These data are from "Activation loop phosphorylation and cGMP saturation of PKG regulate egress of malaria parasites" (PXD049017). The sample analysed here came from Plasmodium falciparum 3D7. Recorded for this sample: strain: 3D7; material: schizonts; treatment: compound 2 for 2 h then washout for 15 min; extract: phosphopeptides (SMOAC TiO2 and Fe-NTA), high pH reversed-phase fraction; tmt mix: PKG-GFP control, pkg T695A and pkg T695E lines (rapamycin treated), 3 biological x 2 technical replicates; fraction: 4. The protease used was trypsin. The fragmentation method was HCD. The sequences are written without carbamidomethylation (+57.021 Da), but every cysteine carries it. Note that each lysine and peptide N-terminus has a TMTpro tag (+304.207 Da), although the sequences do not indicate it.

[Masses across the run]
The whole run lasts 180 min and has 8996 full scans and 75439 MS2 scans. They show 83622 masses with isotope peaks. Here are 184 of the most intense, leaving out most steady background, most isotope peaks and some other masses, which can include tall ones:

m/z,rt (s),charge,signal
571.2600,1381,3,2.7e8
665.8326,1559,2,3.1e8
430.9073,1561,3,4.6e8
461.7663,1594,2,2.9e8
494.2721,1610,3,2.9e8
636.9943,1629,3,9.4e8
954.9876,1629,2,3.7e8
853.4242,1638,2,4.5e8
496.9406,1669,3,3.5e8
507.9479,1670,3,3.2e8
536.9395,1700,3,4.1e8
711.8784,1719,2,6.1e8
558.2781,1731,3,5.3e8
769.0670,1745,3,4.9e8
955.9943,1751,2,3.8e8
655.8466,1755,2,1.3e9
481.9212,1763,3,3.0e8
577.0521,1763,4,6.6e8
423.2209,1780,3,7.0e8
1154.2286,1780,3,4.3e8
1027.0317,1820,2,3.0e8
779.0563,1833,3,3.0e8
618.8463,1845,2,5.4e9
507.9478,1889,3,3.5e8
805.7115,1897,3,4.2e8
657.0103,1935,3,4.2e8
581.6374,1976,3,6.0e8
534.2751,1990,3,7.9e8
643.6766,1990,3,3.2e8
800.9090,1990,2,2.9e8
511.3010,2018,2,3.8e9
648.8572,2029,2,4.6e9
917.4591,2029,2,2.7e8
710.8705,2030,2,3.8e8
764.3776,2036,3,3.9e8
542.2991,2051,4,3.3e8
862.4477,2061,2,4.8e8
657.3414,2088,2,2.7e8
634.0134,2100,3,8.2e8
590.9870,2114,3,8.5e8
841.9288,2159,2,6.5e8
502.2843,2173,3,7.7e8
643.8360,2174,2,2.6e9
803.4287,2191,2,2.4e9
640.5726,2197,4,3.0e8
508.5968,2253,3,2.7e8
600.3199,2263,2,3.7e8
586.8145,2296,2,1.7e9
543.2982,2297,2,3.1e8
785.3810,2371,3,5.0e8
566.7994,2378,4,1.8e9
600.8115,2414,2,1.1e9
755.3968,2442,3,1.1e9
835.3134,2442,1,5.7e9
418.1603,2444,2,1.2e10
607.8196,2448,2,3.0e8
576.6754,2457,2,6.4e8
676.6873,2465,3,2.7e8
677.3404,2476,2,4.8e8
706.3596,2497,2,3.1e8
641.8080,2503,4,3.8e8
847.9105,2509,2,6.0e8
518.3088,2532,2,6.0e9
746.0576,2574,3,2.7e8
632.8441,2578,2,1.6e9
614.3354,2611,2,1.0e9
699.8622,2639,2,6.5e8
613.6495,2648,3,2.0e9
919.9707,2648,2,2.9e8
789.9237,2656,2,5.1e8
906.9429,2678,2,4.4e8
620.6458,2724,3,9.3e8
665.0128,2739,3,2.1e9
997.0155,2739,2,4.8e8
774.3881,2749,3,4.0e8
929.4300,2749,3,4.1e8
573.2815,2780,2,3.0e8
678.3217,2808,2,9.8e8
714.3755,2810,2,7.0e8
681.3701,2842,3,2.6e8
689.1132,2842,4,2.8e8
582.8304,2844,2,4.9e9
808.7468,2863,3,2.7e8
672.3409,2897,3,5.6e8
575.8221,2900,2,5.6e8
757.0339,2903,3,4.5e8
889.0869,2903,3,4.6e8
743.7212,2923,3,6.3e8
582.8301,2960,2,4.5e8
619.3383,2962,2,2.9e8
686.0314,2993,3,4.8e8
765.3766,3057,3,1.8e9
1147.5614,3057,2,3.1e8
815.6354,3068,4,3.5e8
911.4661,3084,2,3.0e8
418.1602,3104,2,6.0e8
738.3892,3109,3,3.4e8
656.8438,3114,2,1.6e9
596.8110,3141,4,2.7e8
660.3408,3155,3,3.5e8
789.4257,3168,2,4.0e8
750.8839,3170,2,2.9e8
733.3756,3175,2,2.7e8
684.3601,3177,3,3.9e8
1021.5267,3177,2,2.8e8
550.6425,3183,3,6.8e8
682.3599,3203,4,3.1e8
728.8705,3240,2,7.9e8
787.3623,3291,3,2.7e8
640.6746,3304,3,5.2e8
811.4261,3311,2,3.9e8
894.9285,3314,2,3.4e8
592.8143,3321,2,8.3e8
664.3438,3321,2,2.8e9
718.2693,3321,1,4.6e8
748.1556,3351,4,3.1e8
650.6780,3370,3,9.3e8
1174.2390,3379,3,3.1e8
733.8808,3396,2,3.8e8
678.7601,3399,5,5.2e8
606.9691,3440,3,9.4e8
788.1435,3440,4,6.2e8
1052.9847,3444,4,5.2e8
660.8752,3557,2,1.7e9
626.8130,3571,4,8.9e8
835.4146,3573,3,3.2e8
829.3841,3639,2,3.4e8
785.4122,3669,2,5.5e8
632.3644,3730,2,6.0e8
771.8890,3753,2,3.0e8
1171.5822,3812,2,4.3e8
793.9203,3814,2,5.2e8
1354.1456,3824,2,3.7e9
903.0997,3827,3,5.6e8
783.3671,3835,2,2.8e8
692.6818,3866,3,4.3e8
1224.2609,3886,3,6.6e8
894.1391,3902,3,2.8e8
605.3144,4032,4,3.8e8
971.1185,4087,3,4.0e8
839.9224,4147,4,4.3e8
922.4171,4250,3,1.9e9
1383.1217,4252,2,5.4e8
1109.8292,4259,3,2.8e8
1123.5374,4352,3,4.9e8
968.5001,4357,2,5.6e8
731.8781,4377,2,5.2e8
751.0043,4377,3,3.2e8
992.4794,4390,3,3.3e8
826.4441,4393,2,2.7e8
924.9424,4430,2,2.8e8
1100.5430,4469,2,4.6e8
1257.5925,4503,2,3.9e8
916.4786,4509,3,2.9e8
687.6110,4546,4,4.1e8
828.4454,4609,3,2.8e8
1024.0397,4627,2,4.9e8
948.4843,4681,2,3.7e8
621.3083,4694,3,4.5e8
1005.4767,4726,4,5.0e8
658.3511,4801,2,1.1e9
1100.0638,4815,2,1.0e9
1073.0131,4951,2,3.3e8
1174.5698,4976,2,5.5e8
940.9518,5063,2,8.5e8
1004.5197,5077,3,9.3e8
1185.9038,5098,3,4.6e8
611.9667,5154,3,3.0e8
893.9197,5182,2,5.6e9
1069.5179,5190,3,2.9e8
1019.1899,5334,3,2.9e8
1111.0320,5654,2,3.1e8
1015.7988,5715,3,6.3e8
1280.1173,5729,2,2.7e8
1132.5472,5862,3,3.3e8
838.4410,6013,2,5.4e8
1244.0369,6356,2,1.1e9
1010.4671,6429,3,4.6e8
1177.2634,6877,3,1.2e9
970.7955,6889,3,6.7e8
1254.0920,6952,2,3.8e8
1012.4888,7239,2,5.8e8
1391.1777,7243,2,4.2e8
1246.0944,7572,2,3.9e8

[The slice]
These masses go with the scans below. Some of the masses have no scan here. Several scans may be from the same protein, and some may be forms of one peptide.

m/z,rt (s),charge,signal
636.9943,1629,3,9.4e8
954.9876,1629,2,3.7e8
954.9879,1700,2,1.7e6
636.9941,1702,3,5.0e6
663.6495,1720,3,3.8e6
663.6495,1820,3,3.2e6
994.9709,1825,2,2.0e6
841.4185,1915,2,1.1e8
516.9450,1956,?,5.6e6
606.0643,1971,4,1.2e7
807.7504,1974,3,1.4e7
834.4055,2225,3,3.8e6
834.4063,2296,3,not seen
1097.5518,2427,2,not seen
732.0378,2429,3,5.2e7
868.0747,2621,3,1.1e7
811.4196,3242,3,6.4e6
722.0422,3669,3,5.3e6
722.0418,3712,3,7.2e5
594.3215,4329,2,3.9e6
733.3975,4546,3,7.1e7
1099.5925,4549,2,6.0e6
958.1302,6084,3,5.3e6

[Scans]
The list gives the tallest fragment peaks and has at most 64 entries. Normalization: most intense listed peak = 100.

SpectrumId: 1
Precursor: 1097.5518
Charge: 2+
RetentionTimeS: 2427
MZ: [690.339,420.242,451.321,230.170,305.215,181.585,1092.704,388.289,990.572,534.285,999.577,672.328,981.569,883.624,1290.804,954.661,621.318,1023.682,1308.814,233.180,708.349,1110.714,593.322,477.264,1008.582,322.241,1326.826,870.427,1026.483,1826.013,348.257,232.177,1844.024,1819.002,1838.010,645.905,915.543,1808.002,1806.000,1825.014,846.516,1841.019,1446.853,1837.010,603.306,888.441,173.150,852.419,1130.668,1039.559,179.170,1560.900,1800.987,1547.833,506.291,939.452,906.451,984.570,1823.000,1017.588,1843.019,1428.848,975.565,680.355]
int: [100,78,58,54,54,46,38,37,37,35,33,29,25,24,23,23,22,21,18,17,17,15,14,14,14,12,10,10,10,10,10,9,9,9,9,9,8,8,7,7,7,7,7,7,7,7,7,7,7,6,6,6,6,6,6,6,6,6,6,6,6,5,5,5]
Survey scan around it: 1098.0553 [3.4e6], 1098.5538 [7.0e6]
Proposed peptide: DGGSS[Phospho]PTSS[Phospho]AKK
Confidence: 0.60
Close rivals: DGGSSPT[Phospho]SS[Phospho]AKK [0.20]; DGGSSPTS[Phospho]S[Phospho]AKK [0.15]
The peaks do not settle the modification site.
What each peak is, assuming the first: 305.22 (tag ion), 420.24 (b1), 451.32 (y1), 477.26 (b2), 506.29 (a3), 534.29 (b3), 593.32 (a4), 603.31 (b4-H2O), 621.32 (b4), 690.34 (b5-H3PO4), 883.62 (y2), 888.44 (b7-H3PO4), 954.66 (y3), 1023.68 (y4-H3PO4), 1110.71 (y5-H3PO4), 1308.81 (y7-H3PO4)

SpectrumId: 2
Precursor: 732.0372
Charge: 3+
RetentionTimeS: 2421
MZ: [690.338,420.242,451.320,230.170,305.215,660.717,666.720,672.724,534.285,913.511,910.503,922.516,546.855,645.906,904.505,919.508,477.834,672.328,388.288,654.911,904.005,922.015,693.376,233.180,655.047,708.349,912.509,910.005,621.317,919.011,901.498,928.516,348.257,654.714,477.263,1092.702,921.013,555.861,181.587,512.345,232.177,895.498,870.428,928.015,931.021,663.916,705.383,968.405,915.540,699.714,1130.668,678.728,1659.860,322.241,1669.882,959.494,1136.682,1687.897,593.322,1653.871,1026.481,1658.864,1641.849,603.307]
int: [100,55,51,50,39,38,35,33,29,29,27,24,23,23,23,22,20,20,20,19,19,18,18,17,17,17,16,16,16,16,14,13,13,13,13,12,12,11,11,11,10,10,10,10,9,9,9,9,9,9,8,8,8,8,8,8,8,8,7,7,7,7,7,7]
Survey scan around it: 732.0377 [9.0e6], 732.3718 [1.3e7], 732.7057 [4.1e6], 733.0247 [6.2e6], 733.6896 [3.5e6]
Proposed peptide: DGGSS[Phospho]PTSS[Phospho]AKK
Confidence: 0.85
Close rivals: DGGSSPT[Phospho]SS[Phospho]AKK [0.05]
The peaks do not settle the modification site.
What each peak is, assuming the first: 305.22 (tag ion), 420.24 (b1), 451.32 (y1), 477.26 (b2), 477.83 (y3++), 512.35 (y4-H3PO4++), 534.29 (b3), 555.86 (y5-H3PO4++), 593.32 (a4), 603.31 (b4-H2O), 621.32 (b4), 654.91 (y7-H3PO4++), 690.34 (b5-H3PO4), 968.41 (b7-H2O)

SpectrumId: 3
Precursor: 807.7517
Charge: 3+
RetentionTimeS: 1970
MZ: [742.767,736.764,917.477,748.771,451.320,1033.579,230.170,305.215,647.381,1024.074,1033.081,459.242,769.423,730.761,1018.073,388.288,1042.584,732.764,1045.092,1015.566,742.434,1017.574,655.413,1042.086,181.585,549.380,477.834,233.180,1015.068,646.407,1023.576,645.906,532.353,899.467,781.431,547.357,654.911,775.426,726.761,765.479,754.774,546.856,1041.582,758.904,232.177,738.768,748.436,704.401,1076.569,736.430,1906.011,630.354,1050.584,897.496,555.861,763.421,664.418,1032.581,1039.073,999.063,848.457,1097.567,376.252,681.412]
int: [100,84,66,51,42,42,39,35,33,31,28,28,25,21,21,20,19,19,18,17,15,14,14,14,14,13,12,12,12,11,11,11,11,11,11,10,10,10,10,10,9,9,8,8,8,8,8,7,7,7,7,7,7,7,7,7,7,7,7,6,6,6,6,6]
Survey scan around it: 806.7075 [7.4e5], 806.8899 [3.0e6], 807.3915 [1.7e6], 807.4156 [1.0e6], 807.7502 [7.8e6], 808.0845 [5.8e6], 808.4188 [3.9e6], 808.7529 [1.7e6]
Compared with scan 2, this peptide measures about 227.14 Da heavier. Recurring here: that scan's y1 and y3++. Moved by the same mass: that scan's b1 to 647.38 (b3 here), b2 to 704.40 (b4 here), b4 to 848.46 (b6 here).
Proposed peptide: ARDGGSS[Phospho]PTSS[Phospho]AKK
Confidence: 0.65
Close rivals: ARDGGSS[Phospho]PTS[Phospho]SAKK [0.30]
The peaks do not settle the modification site.
What each peak is, assuming the first: 305.22 (tag ion), 376.25 (b1), 451.32 (y1), 459.24 (b7-H3PO4++), 477.83 (y3++), 532.35 (b2), 555.86 (y5-H3PO4++), 630.35 (b3-NH3), 647.38 (b3), 654.91 (y7-H3PO4++), 655.41 (y7-H3PO4++ M+1), 704.40 (b4), 848.46 (b6), 917.48 (b7-H3PO4)

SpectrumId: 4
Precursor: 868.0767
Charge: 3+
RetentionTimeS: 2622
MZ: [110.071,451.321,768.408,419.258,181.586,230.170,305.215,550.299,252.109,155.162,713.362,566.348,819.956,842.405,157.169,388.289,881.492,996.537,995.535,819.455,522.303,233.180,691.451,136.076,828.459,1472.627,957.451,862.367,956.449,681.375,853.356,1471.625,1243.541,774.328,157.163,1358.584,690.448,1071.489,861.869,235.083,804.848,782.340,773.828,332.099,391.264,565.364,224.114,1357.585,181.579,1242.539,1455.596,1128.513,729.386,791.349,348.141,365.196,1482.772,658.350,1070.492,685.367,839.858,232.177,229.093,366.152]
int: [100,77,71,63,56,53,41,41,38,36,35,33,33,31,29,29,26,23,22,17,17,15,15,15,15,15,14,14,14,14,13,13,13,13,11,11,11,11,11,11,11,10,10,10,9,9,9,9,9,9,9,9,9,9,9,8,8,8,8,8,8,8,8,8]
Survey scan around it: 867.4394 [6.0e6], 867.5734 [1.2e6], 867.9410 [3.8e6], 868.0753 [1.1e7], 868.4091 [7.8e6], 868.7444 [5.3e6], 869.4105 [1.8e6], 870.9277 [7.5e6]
Proposed peptide: NMYENNGDNNHNISDDK
Confidence: 0.99
Close rivals: n/a
What each peak is: 110.07 (Imm-H), 136.08 (Imm-Y), 224.11 (NH-CO internal), 229.09 (NN internal), 252.11 (NH internal), 305.22 (tag ion), 365.20 (HNI internal), 366.15 (NNH internal), 391.26 (a1), 419.26 (b1), 451.32 (y1), 522.30 (a2), 550.30 (b2), 566.35 (y2), 681.38 (y3), 685.37 (a3), 713.36 (b3), 768.41 (y4), 842.41 (b4), 881.49 (y5), 956.45 (b5), 957.45 (b5 M+1), 995.54 (y6), 996.54 (y6 M+1), 1070.49 (b6), 1242.54 (b8), 1243.54 (b8 M+1)

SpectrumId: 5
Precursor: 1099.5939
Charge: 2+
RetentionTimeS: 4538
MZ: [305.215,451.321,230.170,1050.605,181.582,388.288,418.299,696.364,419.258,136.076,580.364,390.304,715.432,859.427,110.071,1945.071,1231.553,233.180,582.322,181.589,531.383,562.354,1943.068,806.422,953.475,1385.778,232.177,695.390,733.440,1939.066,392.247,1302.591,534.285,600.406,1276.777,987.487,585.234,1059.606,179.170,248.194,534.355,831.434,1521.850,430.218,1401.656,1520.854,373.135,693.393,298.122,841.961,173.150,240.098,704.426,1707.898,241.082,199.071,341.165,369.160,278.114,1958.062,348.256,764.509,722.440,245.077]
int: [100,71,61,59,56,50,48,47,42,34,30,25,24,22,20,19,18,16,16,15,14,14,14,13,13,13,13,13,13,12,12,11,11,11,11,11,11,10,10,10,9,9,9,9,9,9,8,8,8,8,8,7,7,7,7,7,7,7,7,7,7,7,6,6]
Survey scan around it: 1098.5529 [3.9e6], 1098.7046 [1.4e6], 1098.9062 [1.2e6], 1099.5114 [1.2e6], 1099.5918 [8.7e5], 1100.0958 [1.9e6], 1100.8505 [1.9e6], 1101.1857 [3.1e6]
Proposed peptide: LLS[Phospho]DKEEDEK
Confidence: 0.99
Close rivals: n/a
What each peak is: 305.22 (tag ion), 390.30 (a1), 418.30 (b1), 451.32 (y1), 531.38 (b2), 562.35 (y2-H2O), 580.36 (y2), 600.41 (b3-H3PO4), 693.39 (y6++), 695.39 (y3), 715.43 (b4-H3PO4), 806.42 (y4-H2O), 841.96 (y9-H3PO4++), 953.48 (y5), 1050.61 (parent-H3PO4++), 1276.78 (b6-H3PO4), 1385.78 (y6), 1520.85 (b8-H3PO4), 1521.85 (b8-H3PO4 M+1)

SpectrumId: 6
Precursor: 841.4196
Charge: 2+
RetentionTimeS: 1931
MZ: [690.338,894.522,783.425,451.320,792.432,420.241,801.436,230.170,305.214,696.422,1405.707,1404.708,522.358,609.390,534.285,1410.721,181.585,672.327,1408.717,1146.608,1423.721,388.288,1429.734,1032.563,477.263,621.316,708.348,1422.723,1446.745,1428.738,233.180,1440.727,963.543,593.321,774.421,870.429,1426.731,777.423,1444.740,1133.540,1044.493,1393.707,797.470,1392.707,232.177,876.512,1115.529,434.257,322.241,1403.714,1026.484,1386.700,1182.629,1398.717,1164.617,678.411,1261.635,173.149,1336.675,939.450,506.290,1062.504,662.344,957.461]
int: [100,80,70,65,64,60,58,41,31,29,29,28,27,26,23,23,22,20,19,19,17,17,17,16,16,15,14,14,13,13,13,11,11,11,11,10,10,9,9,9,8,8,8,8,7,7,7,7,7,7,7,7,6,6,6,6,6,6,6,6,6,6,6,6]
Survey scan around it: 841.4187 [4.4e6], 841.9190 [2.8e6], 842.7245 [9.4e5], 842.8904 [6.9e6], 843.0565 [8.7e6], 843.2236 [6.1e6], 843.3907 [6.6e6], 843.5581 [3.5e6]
Relative to scan 2, the neutral mass is about 512.27 Da lighter. Recurring here: scan 2's b1, b2, b3, b4 and y1.
Proposed peptide: DGGSS[Phospho]PTSSAK
Confidence: 0.98
Close rivals: n/a
What each peak is: 305.21 (tag ion), 420.24 (b1), 451.32 (y1), 477.26 (b2), 506.29 (a3), 522.36 (y2), 534.29 (b3), 593.32 (a4), 609.39 (y3), 621.32 (b4), 678.41 (y4-H2O), 690.34 (b5-H3PO4), 696.42 (y4), 792.43 (parent-H3PO4++), 797.47 (y5), 876.51 (y6-H2O), 894.52 (y6), 963.54 (y7-H3PO4), 1044.49 (y7-NH3), 1062.50 (b9-H3PO4), 1133.54 (b10-H3PO4), 1164.62 (y10-H3PO4)

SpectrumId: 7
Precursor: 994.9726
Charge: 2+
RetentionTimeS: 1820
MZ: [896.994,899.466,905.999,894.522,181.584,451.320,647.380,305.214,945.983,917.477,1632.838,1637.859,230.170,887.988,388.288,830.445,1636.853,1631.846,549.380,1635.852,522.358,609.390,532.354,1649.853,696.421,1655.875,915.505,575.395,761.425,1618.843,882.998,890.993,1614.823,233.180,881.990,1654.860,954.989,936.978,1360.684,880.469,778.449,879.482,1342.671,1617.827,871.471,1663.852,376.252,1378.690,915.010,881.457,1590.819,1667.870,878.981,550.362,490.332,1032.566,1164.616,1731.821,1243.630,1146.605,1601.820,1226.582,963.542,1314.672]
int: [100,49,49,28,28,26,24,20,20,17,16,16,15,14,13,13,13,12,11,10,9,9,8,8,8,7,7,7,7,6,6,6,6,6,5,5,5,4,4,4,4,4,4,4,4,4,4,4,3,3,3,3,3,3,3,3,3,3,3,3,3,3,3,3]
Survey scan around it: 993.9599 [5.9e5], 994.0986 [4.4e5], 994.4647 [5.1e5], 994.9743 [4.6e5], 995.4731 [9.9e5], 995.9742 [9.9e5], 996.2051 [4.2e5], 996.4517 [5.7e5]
Against scan 6, this peptide measures about 307.11 Da heavier. Recurring here: that scan's y1, y2, y3, y4 and y6.
Proposed peptide: ARDGGS[Phospho]S[Phospho]PTSSAK
Confidence: 0.85
Close rivals: ARDGGS[Phospho]SPT[Phospho]SSAK [0.10]
The peaks do not settle the modification site.
What each peak is, assuming the first: 305.21 (tag ion), 376.25 (b1), 451.32 (y1), 522.36 (y2), 532.35 (b2), 609.39 (y3), 647.38 (b3), 696.42 (y4), 761.43 (b5), 830.45 (b6-H3PO4), 894.52 (y6), 945.98 (parent-H3PO4++), 963.54 (y7-H3PO4)

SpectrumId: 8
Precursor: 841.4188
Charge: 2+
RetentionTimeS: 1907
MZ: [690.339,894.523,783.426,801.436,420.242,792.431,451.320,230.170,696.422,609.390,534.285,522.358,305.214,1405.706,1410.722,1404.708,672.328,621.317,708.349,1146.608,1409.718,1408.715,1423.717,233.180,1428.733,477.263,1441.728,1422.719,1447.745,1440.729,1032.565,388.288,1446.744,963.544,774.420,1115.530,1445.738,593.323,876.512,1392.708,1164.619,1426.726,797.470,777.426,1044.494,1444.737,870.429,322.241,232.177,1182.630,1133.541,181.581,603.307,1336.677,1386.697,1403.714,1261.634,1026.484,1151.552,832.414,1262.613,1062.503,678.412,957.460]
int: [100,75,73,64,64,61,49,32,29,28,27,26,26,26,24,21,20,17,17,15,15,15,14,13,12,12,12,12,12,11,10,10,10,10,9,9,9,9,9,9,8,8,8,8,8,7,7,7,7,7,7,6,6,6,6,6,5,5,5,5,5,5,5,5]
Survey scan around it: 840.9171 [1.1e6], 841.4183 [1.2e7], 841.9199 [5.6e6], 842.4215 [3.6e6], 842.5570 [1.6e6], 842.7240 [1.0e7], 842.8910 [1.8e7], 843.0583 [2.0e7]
Same precursor as scan 6 and at about the same time. Shared peaks include scan 6's b3, b4, y1, y2, y3, y4, y5 and y6.
Proposed peptide: DGGSS[Phospho]PTSSAK
Confidence: 0.98
Close rivals: n/a
What each peak is: 305.21 (tag ion), 420.24 (b1), 451.32 (y1), 477.26 (b2), 522.36 (y2), 534.29 (b3), 593.32 (a4), 603.31 (b4-H2O), 609.39 (y3), 621.32 (b4), 678.41 (y4-H2O), 690.34 (b5-H3PO4), 696.42 (y4), 792.43 (parent-H3PO4++), 797.47 (y5), 832.41 (parent-H2O++), 876.51 (y6-H2O), 894.52 (y6), 963.54 (y7-H3PO4), 1044.49 (y7-NH3), 1062.50 (b9-H3PO4), 1133.54 (b10-H3PO4), 1164.62 (y10-H3PO4)

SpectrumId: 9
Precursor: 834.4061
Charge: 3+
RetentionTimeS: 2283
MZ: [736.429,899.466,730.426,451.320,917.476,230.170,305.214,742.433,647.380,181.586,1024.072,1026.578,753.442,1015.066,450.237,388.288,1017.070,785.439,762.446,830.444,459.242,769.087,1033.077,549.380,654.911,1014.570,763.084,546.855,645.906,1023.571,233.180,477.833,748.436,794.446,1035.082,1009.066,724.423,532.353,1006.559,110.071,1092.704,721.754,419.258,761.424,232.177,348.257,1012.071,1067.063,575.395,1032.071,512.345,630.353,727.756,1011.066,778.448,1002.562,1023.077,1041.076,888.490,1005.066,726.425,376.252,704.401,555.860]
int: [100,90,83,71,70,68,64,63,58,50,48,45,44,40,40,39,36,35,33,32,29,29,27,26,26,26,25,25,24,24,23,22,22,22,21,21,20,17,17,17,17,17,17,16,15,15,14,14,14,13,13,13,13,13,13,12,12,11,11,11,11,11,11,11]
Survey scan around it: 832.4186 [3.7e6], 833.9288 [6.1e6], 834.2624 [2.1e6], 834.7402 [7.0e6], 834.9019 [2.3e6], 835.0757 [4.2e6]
Against scan 7, this peptide measures about 512.27 Da heavier. Shared peaks include scan 7's b1, b2, b3, b5 and y1.
Proposed peptide: ARDGGSS[Phospho]PT[Phospho]SS[Phospho]AKK
Confidence: 0.50
Close rivals: ARDGGSS[Phospho]PTS[Phospho]S[Phospho]AKK [0.20]; ARDGGS[Phospho]SPT[Phospho]SS[Phospho]AKK [0.10]; ARDGGS[Phospho]SPTS[Phospho]S[Phospho]AKK [0.05]
The peaks do not settle the modification site.
What each peak is, assuming the first: 305.21 (tag ion), 348.26 (a1), 376.25 (b1), 451.32 (y1), 459.24 (b7-H3PO4++), 477.83 (y3++), 512.35 (y4-H3PO4++), 532.35 (b2), 555.86 (y5-H3PO4++), 630.35 (b3-NH3), 647.38 (b3), 704.40 (b4), 761.42 (b5), 830.44 (b6-H2O), 917.48 (b7-H3PO4)

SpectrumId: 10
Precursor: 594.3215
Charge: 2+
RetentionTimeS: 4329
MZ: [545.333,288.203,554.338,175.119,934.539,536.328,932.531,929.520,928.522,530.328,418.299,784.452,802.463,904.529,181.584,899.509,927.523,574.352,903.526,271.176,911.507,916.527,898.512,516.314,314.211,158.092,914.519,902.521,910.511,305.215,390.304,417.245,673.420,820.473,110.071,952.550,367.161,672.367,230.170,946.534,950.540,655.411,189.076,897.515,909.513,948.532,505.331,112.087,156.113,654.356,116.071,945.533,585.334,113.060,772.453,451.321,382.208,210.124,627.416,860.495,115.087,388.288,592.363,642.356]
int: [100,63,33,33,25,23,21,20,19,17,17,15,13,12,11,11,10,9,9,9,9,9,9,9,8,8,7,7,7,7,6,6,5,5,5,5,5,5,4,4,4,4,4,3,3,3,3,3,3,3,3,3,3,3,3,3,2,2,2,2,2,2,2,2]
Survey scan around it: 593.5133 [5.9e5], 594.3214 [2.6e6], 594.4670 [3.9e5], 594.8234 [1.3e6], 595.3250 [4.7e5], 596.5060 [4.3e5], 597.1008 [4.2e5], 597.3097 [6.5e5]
Proposed peptide: LSS[Phospho]VELR
Confidence: 0.98
Close rivals: n/a
What each peak is: 112.09 (Imm-R-NH3), 158.09 (y1-NH3), 175.12 (y1), 271.18 (y2-NH3), 288.20 (y2), 305.22 (tag ion), 390.30 (a1), 417.25 (y3), 418.30 (b1), 505.33 (b2), 516.31 (y4), 545.33 (parent-H3PO4++), 574.35 (b3-H3PO4), 585.33 (y5-H3PO4), 672.37 (y6-H3PO4), 673.42 (b4-H3PO4), 802.46 (b5-H3PO4)

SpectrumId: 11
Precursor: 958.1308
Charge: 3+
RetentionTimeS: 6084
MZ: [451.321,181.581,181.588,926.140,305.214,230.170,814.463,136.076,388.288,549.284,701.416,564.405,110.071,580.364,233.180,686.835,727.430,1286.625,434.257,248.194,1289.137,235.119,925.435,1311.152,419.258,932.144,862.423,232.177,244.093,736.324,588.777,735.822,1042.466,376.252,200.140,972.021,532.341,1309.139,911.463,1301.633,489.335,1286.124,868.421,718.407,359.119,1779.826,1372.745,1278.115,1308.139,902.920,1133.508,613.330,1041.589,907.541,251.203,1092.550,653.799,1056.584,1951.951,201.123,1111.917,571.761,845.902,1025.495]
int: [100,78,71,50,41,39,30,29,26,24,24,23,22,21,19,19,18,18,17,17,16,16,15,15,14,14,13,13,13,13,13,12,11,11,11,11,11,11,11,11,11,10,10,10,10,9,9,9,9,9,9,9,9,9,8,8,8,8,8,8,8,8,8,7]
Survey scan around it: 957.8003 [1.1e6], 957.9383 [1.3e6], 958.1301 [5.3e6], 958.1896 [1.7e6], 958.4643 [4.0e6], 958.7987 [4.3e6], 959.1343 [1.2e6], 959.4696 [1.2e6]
Proposed peptide: EDTS[Phospho]DRADEVSLENLSFEK
Confidence: 0.50
Close rivals: EDT[Phospho]SDRADEVSLENLSFEK [0.40]
The peaks do not settle the modification site.
What each peak is, assuming the first: 305.21 (tag ion), 434.26 (b1), 451.32 (y1), 549.28 (b2), 580.36 (y2), 588.78 (b8-H3PO4++), 727.43 (y3), 814.46 (y4), 1041.59 (y6)

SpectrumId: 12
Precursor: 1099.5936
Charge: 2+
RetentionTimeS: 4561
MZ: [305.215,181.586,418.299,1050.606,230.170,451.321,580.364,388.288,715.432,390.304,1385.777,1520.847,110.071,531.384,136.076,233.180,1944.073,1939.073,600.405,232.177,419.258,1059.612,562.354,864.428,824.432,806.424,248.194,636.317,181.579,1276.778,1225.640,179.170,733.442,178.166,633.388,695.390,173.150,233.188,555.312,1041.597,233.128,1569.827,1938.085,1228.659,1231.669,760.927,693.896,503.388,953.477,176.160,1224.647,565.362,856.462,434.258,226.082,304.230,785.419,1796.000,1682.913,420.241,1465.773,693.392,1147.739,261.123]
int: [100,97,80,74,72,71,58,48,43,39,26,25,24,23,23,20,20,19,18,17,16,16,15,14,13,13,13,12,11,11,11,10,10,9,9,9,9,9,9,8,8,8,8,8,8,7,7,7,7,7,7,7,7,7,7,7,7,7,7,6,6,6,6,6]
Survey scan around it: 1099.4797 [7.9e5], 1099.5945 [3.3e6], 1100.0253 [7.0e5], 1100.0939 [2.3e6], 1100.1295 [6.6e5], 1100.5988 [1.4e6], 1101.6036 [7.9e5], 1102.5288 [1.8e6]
Same precursor as scan 5 and at about the same time. Shared peaks include that scan's b1, b2, y1, y2, y3, y5, y6 and y6++.
Proposed peptide: LLS[Phospho]DKEEDEK
Confidence: 0.99
Close rivals: n/a
What each peak is: 305.22 (tag ion), 390.30 (a1), 418.30 (b1), 451.32 (y1), 503.39 (a2), 531.38 (b2), 562.35 (y2-H2O), 580.36 (y2), 600.41 (b3-H3PO4), 693.39 (y6++), 693.90 (y6++ M+1), 695.39 (y3), 715.43 (b4-H3PO4), 760.93 (b8-H3PO4++), 785.42 (y8-H3PO4++), 806.42 (y4-H2O), 824.43 (y4), 953.48 (y5), 1050.61 (parent-H3PO4++), 1147.74 (b5-H3PO4), 1276.78 (b6-H3PO4), 1385.78 (y6), 1520.85 (b8-H3PO4), 1569.83 (y8-H3PO4), 1682.91 (y9-H3PO4)

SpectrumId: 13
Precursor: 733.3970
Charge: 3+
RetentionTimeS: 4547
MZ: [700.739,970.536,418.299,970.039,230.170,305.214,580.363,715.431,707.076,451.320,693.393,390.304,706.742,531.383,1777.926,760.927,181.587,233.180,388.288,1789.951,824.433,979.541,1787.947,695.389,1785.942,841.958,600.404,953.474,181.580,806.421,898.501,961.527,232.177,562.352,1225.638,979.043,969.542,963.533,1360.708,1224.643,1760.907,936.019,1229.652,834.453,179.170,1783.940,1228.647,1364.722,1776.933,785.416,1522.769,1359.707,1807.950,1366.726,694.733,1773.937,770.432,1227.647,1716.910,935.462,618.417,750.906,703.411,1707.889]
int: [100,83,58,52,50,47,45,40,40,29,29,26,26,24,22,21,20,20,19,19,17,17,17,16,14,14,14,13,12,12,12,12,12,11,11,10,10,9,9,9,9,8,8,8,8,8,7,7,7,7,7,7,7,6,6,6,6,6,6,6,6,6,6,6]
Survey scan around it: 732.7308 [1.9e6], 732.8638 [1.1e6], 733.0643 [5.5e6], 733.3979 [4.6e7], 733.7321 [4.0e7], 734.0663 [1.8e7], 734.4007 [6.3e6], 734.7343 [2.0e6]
The same neutral mass as scan 12, at another charge and at about the same time. Shared peaks include scan 12's b1, b2, y1, y2, y3, y4, y5 and y6++.
Proposed peptide: LLS[Phospho]DKEEDEK
Confidence: 0.99
Close rivals: n/a
What each peak is: 305.21 (tag ion), 390.30 (a1), 418.30 (b1), 451.32 (y1), 531.38 (b2), 562.35 (y2-H2O), 580.36 (y2), 600.40 (b3-H3PO4), 693.39 (y6++), 695.39 (y3), 700.74 (parent-H3PO4+++), 703.41 (b7-H3PO4++), 715.43 (b4-H3PO4), 750.91 (y7++), 760.93 (b8-H3PO4++), 785.42 (y8-H3PO4++), 806.42 (y4-H2O), 824.43 (y4), 841.96 (y9-H3PO4++), 935.46 (y5-H2O), 953.47 (y5)

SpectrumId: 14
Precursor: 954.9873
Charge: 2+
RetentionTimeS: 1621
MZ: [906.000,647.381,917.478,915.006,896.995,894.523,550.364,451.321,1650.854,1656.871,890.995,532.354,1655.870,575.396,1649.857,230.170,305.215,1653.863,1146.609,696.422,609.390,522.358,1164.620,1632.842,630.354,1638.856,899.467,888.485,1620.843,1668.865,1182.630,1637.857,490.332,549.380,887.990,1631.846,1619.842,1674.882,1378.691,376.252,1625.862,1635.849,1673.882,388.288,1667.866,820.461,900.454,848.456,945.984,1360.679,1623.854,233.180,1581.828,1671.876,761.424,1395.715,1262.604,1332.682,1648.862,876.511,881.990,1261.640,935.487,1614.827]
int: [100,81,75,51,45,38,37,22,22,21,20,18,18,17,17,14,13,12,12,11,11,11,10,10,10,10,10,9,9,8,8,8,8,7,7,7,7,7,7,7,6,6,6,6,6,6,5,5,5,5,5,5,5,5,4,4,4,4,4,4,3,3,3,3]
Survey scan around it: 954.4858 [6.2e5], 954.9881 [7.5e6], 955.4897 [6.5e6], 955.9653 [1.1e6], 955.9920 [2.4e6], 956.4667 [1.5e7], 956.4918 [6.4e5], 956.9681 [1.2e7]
Relative to scan 7, this peptide measures about 79.97 Da lighter. The peaks in common include that scan's b2, b3, b5, y1, y2, y3, y4 and y6.
Proposed peptide: ARDGGSS[Phospho]PTSSAK
Confidence: 0.98
Close rivals: n/a
What each peak is: 305.22 (tag ion), 376.25 (b1), 451.32 (y1), 522.36 (y2), 532.35 (b2), 609.39 (y3), 630.35 (b3-NH3), 647.38 (b3), 696.42 (y4), 761.42 (b5), 820.46 (a6), 848.46 (b6), 876.51 (y6-H2O), 894.52 (y6), 906.00 (parent-H3PO4++), 917.48 (b7-H3PO4), 945.98 (parent-H2O++), 1164.62 (y10-H3PO4), 1262.60 (y10), 1360.68 (b12-H3PO4)

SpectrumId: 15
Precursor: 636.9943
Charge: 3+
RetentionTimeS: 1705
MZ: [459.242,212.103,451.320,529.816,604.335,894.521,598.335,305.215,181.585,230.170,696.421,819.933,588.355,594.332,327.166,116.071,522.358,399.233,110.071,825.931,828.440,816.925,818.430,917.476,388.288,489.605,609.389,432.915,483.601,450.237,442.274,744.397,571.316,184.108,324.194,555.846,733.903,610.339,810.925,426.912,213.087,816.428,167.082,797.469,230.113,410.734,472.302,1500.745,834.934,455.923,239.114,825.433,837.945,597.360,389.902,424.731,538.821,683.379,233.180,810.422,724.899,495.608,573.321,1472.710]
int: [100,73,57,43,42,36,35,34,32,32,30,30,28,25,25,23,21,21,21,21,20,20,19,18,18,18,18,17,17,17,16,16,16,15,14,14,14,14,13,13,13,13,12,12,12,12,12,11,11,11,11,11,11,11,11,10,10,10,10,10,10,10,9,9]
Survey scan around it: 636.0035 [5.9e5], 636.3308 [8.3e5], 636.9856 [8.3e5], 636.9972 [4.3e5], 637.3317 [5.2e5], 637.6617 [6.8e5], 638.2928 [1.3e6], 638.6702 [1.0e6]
The same neutral mass as scan 14, in a different charge state. Recurring here: that scan's y1, y2, y3, y4 and y6.
Proposed peptide: ARDGGSS[Phospho]PTSSAK
Confidence: 0.98
Close rivals: n/a
What each peak is: 305.22 (tag ion), 324.19 (b3++), 424.73 (b6++), 451.32 (y1), 459.24 (b7-H3PO4++), 522.36 (y2), 604.34 (parent-H3PO4+++), 609.39 (y3), 696.42 (y4), 744.40 (b5-NH3), 797.47 (y5), 894.52 (y6), 917.48 (b7-H3PO4)

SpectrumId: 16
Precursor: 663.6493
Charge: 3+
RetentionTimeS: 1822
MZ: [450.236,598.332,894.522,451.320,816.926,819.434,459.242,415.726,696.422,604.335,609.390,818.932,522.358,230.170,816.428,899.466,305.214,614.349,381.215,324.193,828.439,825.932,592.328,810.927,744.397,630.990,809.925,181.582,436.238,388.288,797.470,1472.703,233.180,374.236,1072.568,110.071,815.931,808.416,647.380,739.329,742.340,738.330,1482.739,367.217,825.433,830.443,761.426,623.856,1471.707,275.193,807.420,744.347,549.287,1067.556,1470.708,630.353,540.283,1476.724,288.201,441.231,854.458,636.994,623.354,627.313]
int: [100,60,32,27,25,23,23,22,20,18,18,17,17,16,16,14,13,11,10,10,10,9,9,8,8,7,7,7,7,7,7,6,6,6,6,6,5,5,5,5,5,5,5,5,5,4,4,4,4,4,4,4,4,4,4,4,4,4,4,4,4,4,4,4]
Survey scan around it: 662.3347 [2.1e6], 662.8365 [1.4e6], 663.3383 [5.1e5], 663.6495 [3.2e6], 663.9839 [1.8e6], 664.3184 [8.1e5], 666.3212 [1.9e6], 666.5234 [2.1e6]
The same neutral mass as scan 7, at another charge and at about the same time. Recurring here: that scan's b3, b5, y1, y2, y3, y4 and y6.
Proposed peptide: ARDGGS[Phospho]S[Phospho]PTSSAK
Confidence: 0.98
Close rivals: n/a
What each peak is: 305.21 (tag ion), 324.19 (b3++), 381.22 (b5++), 415.73 (b6-H3PO4++), 451.32 (y1), 522.36 (y2), 609.39 (y3), 630.35 (b3-NH3), 630.99 (parent-H3PO4+++), 647.38 (b3), 696.42 (y4), 744.40 (b5-NH3), 761.43 (b5), 797.47 (y5), 830.44 (b6-H3PO4), 894.52 (y6)

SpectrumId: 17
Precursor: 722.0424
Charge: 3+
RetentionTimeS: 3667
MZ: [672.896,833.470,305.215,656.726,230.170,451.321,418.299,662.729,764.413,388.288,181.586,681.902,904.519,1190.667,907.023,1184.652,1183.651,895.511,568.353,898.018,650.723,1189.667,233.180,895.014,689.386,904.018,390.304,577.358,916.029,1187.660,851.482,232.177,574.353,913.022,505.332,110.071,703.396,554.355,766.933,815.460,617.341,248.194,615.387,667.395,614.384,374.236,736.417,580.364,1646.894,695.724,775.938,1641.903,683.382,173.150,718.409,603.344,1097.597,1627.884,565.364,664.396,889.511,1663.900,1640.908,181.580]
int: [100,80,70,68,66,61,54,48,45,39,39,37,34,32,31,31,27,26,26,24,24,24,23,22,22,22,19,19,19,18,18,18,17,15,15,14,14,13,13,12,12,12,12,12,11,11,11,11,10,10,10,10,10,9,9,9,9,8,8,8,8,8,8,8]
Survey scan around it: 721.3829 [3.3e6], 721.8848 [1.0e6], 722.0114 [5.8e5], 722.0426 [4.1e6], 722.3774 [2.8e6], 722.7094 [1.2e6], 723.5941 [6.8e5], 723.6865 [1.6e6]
Proposed peptide: LSS[Phospho]EKPS[Phospho]SEK
Confidence: 0.95
Close rivals: n/a
What each peak is: 305.22 (tag ion), 390.30 (a1), 418.30 (b1), 451.32 (y1), 505.33 (b2), 568.35 (b5-H3PO4++), 574.35 (b3-H3PO4), 580.36 (y2), 617.34 (b5++), 667.40 (y3), 689.39 (parent-H3PO4+++), 703.40 (b4-H3PO4), 736.42 (y4-H3PO4), 833.47 (y5-H3PO4)

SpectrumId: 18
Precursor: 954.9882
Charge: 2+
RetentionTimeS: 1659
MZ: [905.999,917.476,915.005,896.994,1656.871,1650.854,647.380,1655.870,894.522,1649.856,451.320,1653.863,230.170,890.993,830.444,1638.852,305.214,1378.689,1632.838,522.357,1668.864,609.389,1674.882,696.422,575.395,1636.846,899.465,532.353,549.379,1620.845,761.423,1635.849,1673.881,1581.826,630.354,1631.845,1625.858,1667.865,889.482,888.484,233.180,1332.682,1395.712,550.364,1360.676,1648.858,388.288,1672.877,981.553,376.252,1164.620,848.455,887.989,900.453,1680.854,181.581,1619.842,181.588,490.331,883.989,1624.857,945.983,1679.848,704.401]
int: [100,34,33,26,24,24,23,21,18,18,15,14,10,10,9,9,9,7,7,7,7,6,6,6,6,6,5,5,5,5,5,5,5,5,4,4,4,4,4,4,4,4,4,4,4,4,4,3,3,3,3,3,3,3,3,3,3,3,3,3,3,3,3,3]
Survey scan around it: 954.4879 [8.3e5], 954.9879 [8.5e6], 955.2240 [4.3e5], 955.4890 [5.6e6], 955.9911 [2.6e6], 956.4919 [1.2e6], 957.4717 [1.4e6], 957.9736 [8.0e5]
The same neutral mass as scan 15, at another charge. The peaks in common include scan 15's y1, y2, y3, y4 and y6.
Proposed peptide: ARDGGSS[Phospho]PTSSAK
Confidence: 0.75
Close rivals: ARDGGS[Phospho]SPTSSAK [0.25]
The peaks do not settle the modification site.
What each peak is, assuming the first: 305.21 (tag ion), 376.25 (b1), 451.32 (y1), 522.36 (y2), 532.35 (b2), 609.39 (y3), 630.35 (b3-NH3), 647.38 (b3), 696.42 (y4), 704.40 (b4), 761.42 (b5), 830.44 (b6-H2O), 848.46 (b6), 894.52 (y6), 906.00 (parent-H3PO4++), 917.48 (b7-H3PO4), 945.98 (parent-H2O++), 1164.62 (y10-H3PO4), 1360.68 (b12-H3PO4)

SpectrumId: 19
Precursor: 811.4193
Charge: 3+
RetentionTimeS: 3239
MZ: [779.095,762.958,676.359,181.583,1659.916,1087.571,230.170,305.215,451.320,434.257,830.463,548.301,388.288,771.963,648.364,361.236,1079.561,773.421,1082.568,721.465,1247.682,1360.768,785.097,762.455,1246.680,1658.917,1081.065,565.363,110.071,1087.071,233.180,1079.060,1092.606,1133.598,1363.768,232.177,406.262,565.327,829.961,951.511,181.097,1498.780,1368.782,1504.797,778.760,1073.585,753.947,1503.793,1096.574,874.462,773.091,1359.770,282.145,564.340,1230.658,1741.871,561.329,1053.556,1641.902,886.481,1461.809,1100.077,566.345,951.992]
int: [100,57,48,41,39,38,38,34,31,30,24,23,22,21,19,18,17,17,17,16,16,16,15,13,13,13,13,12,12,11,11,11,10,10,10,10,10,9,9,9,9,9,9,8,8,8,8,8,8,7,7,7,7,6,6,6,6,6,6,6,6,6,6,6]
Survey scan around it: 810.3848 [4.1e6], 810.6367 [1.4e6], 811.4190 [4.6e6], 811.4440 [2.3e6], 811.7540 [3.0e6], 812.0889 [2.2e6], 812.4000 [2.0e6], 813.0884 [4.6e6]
Proposed peptide: ENQPTTLLS[Phospho]NNDRNK
Confidence: 0.98
Close rivals: n/a
What each peak is: 305.22 (tag ion), 361.24 (y3++), 406.26 (a1), 434.26 (b1), 451.32 (y1), 548.30 (b2), 565.36 (y2), 648.36 (a3), 676.36 (b3), 721.47 (y3), 778.76 (parent-H3PO4+++), 829.96 (y12-H3PO4++), 874.46 (b5), 1133.60 (y7-H3PO4), 1246.68 (y8-H3PO4), 1247.68 (y8-H3PO4 M+1), 1359.77 (y9-H3PO4), 1498.78 (b11-H3PO4), 1658.92 (y12-H3PO4)

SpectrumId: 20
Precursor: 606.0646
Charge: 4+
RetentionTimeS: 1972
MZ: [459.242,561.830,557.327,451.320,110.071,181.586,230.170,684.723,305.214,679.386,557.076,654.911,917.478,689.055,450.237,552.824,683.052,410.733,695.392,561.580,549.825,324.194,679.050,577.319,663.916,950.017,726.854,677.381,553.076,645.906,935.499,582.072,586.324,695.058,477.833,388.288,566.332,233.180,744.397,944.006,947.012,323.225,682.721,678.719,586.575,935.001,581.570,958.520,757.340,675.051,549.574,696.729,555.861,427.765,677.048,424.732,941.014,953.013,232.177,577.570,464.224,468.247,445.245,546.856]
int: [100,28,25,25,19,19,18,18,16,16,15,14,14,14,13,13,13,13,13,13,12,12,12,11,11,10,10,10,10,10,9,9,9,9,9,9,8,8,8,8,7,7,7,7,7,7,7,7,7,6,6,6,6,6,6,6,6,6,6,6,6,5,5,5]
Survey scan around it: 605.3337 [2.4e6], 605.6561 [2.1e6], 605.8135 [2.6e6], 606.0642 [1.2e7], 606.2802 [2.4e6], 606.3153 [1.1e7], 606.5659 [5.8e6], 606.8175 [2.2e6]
Compared with scan 15, the neutral mass is about 512.27 Da heavier. Shared peaks include scan 15's b3++, b6++ and y1.
Proposed peptide: ARDGGSS[Phospho]PTSS[Phospho]AKK
Confidence: 0.55
Close rivals: ARDGGSS[Phospho]PTS[Phospho]SAKK [0.30]
The peaks do not settle the modification site.
What each peak is, assuming the first: 305.21 (tag ion), 324.19 (b3++), 424.73 (b6++), 451.32 (y1), 459.24 (b7-H3PO4++), 477.83 (y3++), 552.82 (y4-NH3++), 555.86 (y5-H3PO4++), 581.57 (parent-H3PO4++++), 654.91 (y7-H3PO4++), 695.39 (y7-NH3++), 744.40 (b5-NH3), 917.48 (b7-H3PO4)

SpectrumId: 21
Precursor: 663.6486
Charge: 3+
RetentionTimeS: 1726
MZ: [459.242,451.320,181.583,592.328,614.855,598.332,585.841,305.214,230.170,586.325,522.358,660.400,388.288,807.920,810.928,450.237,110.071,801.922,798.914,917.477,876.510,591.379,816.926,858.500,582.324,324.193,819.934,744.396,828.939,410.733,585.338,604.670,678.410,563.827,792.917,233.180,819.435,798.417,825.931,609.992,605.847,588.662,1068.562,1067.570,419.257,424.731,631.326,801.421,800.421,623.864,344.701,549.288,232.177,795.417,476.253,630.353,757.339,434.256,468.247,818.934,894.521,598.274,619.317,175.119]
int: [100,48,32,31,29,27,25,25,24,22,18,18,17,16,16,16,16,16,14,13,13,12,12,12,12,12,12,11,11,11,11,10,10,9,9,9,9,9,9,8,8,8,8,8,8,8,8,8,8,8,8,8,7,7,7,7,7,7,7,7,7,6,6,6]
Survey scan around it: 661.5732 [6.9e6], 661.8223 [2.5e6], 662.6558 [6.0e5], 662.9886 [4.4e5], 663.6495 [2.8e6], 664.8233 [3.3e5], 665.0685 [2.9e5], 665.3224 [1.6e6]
Same precursor as scan 16, but 2 min earlier. A modification may sit on another residue here, which would move the fragments between the two sites. Recurring here: that scan's b3++, y1 and y2.
Proposed peptide: ARDGGSS[Phospho]PTSS[Phospho]AK
Confidence: 0.75
Close rivals: ARDGGSS[Phospho]PT[Phospho]SSAK [0.10]; ARDGGSS[Phospho]PTS[Phospho]SAK [0.10]
The peaks do not settle the modification site.
What each peak is, assuming the first: 305.21 (tag ion), 324.19 (b3++), 424.73 (b6++), 451.32 (y1), 459.24 (b7-H3PO4++), 522.36 (y2), 591.38 (y3-H3PO4), 598.27 (b9-H2O++), 630.35 (b3-NH3), 678.41 (y4-H3PO4), 744.40 (b5-NH3), 876.51 (y6-H3PO4), 917.48 (b7-H3PO4)

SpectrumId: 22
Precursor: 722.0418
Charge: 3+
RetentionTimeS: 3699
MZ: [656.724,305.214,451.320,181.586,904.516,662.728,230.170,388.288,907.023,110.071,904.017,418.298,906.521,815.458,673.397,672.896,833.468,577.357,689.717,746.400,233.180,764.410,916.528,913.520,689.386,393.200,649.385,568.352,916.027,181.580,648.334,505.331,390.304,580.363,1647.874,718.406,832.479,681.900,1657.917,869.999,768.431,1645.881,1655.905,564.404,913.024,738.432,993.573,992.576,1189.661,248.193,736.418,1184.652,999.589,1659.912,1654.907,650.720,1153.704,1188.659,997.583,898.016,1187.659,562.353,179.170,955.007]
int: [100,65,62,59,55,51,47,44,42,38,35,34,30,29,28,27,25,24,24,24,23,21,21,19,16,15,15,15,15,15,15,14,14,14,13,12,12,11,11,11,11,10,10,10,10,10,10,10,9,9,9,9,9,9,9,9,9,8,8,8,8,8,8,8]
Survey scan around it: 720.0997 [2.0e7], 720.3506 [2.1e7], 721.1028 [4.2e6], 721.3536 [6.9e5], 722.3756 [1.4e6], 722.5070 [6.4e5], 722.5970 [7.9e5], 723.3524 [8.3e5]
Same precursor as scan 17. A modification may sit on another residue here, which would move the fragments between the two sites. The peaks in common include that scan's b1, b2, y1 and y2.
Proposed peptide: LSS[Phospho]EKPSS[Phospho]EK
Confidence: 0.80
Close rivals: LSS[Phospho]EKPS[Phospho]SEK [0.15]
The peaks do not settle the modification site.
What each peak is, assuming the first: 305.21 (tag ion), 390.30 (a1), 418.30 (b1), 451.32 (y1), 505.33 (b2), 562.35 (y2-H2O), 568.35 (b5-H3PO4++), 580.36 (y2), 649.39 (y3-H3PO4), 689.39 (parent-H3PO4+++), 689.72 (parent-H3PO4+++ M+1), 736.42 (y4-H3PO4), 833.47 (y5-H3PO4)

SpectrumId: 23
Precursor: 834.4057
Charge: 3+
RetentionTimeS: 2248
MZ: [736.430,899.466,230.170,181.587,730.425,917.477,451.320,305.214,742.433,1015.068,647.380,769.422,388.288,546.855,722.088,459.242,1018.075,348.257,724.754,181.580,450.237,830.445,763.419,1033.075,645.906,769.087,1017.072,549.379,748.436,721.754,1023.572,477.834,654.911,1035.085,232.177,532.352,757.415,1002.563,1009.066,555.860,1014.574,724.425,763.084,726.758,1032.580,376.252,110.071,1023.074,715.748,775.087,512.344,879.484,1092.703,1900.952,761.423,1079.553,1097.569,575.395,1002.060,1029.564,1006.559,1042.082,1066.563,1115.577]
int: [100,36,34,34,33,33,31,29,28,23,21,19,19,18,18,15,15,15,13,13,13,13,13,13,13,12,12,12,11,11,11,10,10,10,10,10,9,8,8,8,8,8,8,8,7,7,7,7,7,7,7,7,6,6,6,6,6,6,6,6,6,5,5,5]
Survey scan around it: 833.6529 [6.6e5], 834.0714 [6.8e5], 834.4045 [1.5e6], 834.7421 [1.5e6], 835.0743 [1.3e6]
Relative to scan 7, the neutral mass is about 512.26 Da heavier. The peaks in common include scan 7's b1, b2, b3, b5 and y1.
Proposed peptide: ARDGGSS[Phospho]PTS[Phospho]S[Phospho]AKK
Confidence: 0.55
Close rivals: ARDGGSS[Phospho]PT[Phospho]SS[Phospho]AKK [0.25]; ARDGGS[Phospho]SPTS[Phospho]S[Phospho]AKK [0.10]
The peaks do not settle the modification site.
What each peak is, assuming the first: 305.21 (tag ion), 348.26 (a1), 376.25 (b1), 451.32 (y1), 459.24 (b7-H3PO4++), 477.83 (y3++), 512.34 (y4-H3PO4++), 532.35 (b2), 647.38 (b3), 761.42 (b5), 830.45 (b6-H2O), 917.48 (b7-H3PO4), 1115.58 (b9-H3PO4)

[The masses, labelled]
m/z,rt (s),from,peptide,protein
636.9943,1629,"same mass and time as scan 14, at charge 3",ARDGGSS[Phospho]PTSSAK,Probable ATP-dependent 6-phosphofructokinase (Q8I2Z8)
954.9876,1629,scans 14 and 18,ARDGGSS[Phospho]PTSSAK,Probable ATP-dependent 6-phosphofructokinase (Q8I2Z8)
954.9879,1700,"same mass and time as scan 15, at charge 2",ARDGGSS[Phospho]PTSSAK,Probable ATP-dependent 6-phosphofructokinase (Q8I2Z8)
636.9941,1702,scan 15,ARDGGSS[Phospho]PTSSAK,Probable ATP-dependent 6-phosphofructokinase (Q8I2Z8)
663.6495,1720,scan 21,ARDGGSS[Phospho]PTSS[Phospho]AK (site uncertain),Probable ATP-dependent 6-phosphofructokinase (Q8I2Z8)
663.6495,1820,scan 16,ARDGGS[Phospho]S[Phospho]PTSSAK,Probable ATP-dependent 6-phosphofructokinase (Q8I2Z8)
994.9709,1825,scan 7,ARDGGS[Phospho]S[Phospho]PTSSAK (site uncertain),Probable ATP-dependent 6-phosphofructokinase (Q8I2Z8)
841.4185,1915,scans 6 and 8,DGGSS[Phospho]PTSSAK,Probable ATP-dependent 6-phosphofructokinase (Q8I2Z8)
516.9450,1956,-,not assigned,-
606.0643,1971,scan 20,ARDGGSS[Phospho]PTSS[Phospho]AKK (site uncertain),Probable ATP-dependent 6-phosphofructokinase (Q8I2Z8)
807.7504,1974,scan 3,ARDGGSS[Phospho]PTSS[Phospho]AKK (site uncertain),Probable ATP-dependent 6-phosphofructokinase (Q8I2Z8)
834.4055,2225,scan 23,ARDGGSS[Phospho]PTS[Phospho]S[Phospho]AKK (site uncertain),Probable ATP-dependent 6-phosphofructokinase (Q8I2Z8)
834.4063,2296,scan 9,ARDGGSS[Phospho]PT[Phospho]SS[Phospho]AKK (site uncertain),Probable ATP-dependent 6-phosphofructokinase (Q8I2Z8)
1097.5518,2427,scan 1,DGGSS[Phospho]PTSS[Phospho]AKK (site uncertain),Probable ATP-dependent 6-phosphofructokinase (Q8I2Z8)
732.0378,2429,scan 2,DGGSS[Phospho]PTSS[Phospho]AKK (site uncertain),Probable ATP-dependent 6-phosphofructokinase (Q8I2Z8)
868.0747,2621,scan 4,NMYENNGDNNHNISDDK,Probable ATP-dependent 6-phosphofructokinase (Q8I2Z8)
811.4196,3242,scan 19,ENQPTTLLS[Phospho]NNDRNK,"RNA-binding protein, putative (Q8I1S7)"
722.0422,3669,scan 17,LSS[Phospho]EKPS[Phospho]SEK,"RNA-binding protein, putative (Q8I1S7)"
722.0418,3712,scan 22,LSS[Phospho]EKPSS[Phospho]EK (site uncertain),"RNA-binding protein, putative (Q8I1S7)"
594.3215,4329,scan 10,LSS[Phospho]VELR,"RNA-binding protein, putative (Q8I1S7)"
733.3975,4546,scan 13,LLS[Phospho]DKEEDEK,"RNA-binding protein, putative (Q8I1S7)"
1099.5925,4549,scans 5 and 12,LLS[Phospho]DKEEDEK,"RNA-binding protein, putative (Q8I1S7)"
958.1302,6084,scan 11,EDTS[Phospho]DRADEVSLENLSFEK (site uncertain),"RNA-binding protein, putative (Q8I1S7)"

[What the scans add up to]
- Scans 1, 2, 3, 4, 6, 7, 8, 9, 14, 15, 16, 18, 20, 21 and 23: 5 peptides of Probable ATP-dependent 6-phosphofructokinase (PF3D7_0915400, Q8I2Z8). These scans cover residues 661-691 of its 1418 residues.
- Scans 5, 10, 11, 12, 13, 17, 19 and 22: 5 peptides of RNA-binding protein, putative (PF3D7_0416000, Q8I1S7). These scans cover residues 6-24, 30-39, 50-59, 92-106 and 270-276 of its 579 residues.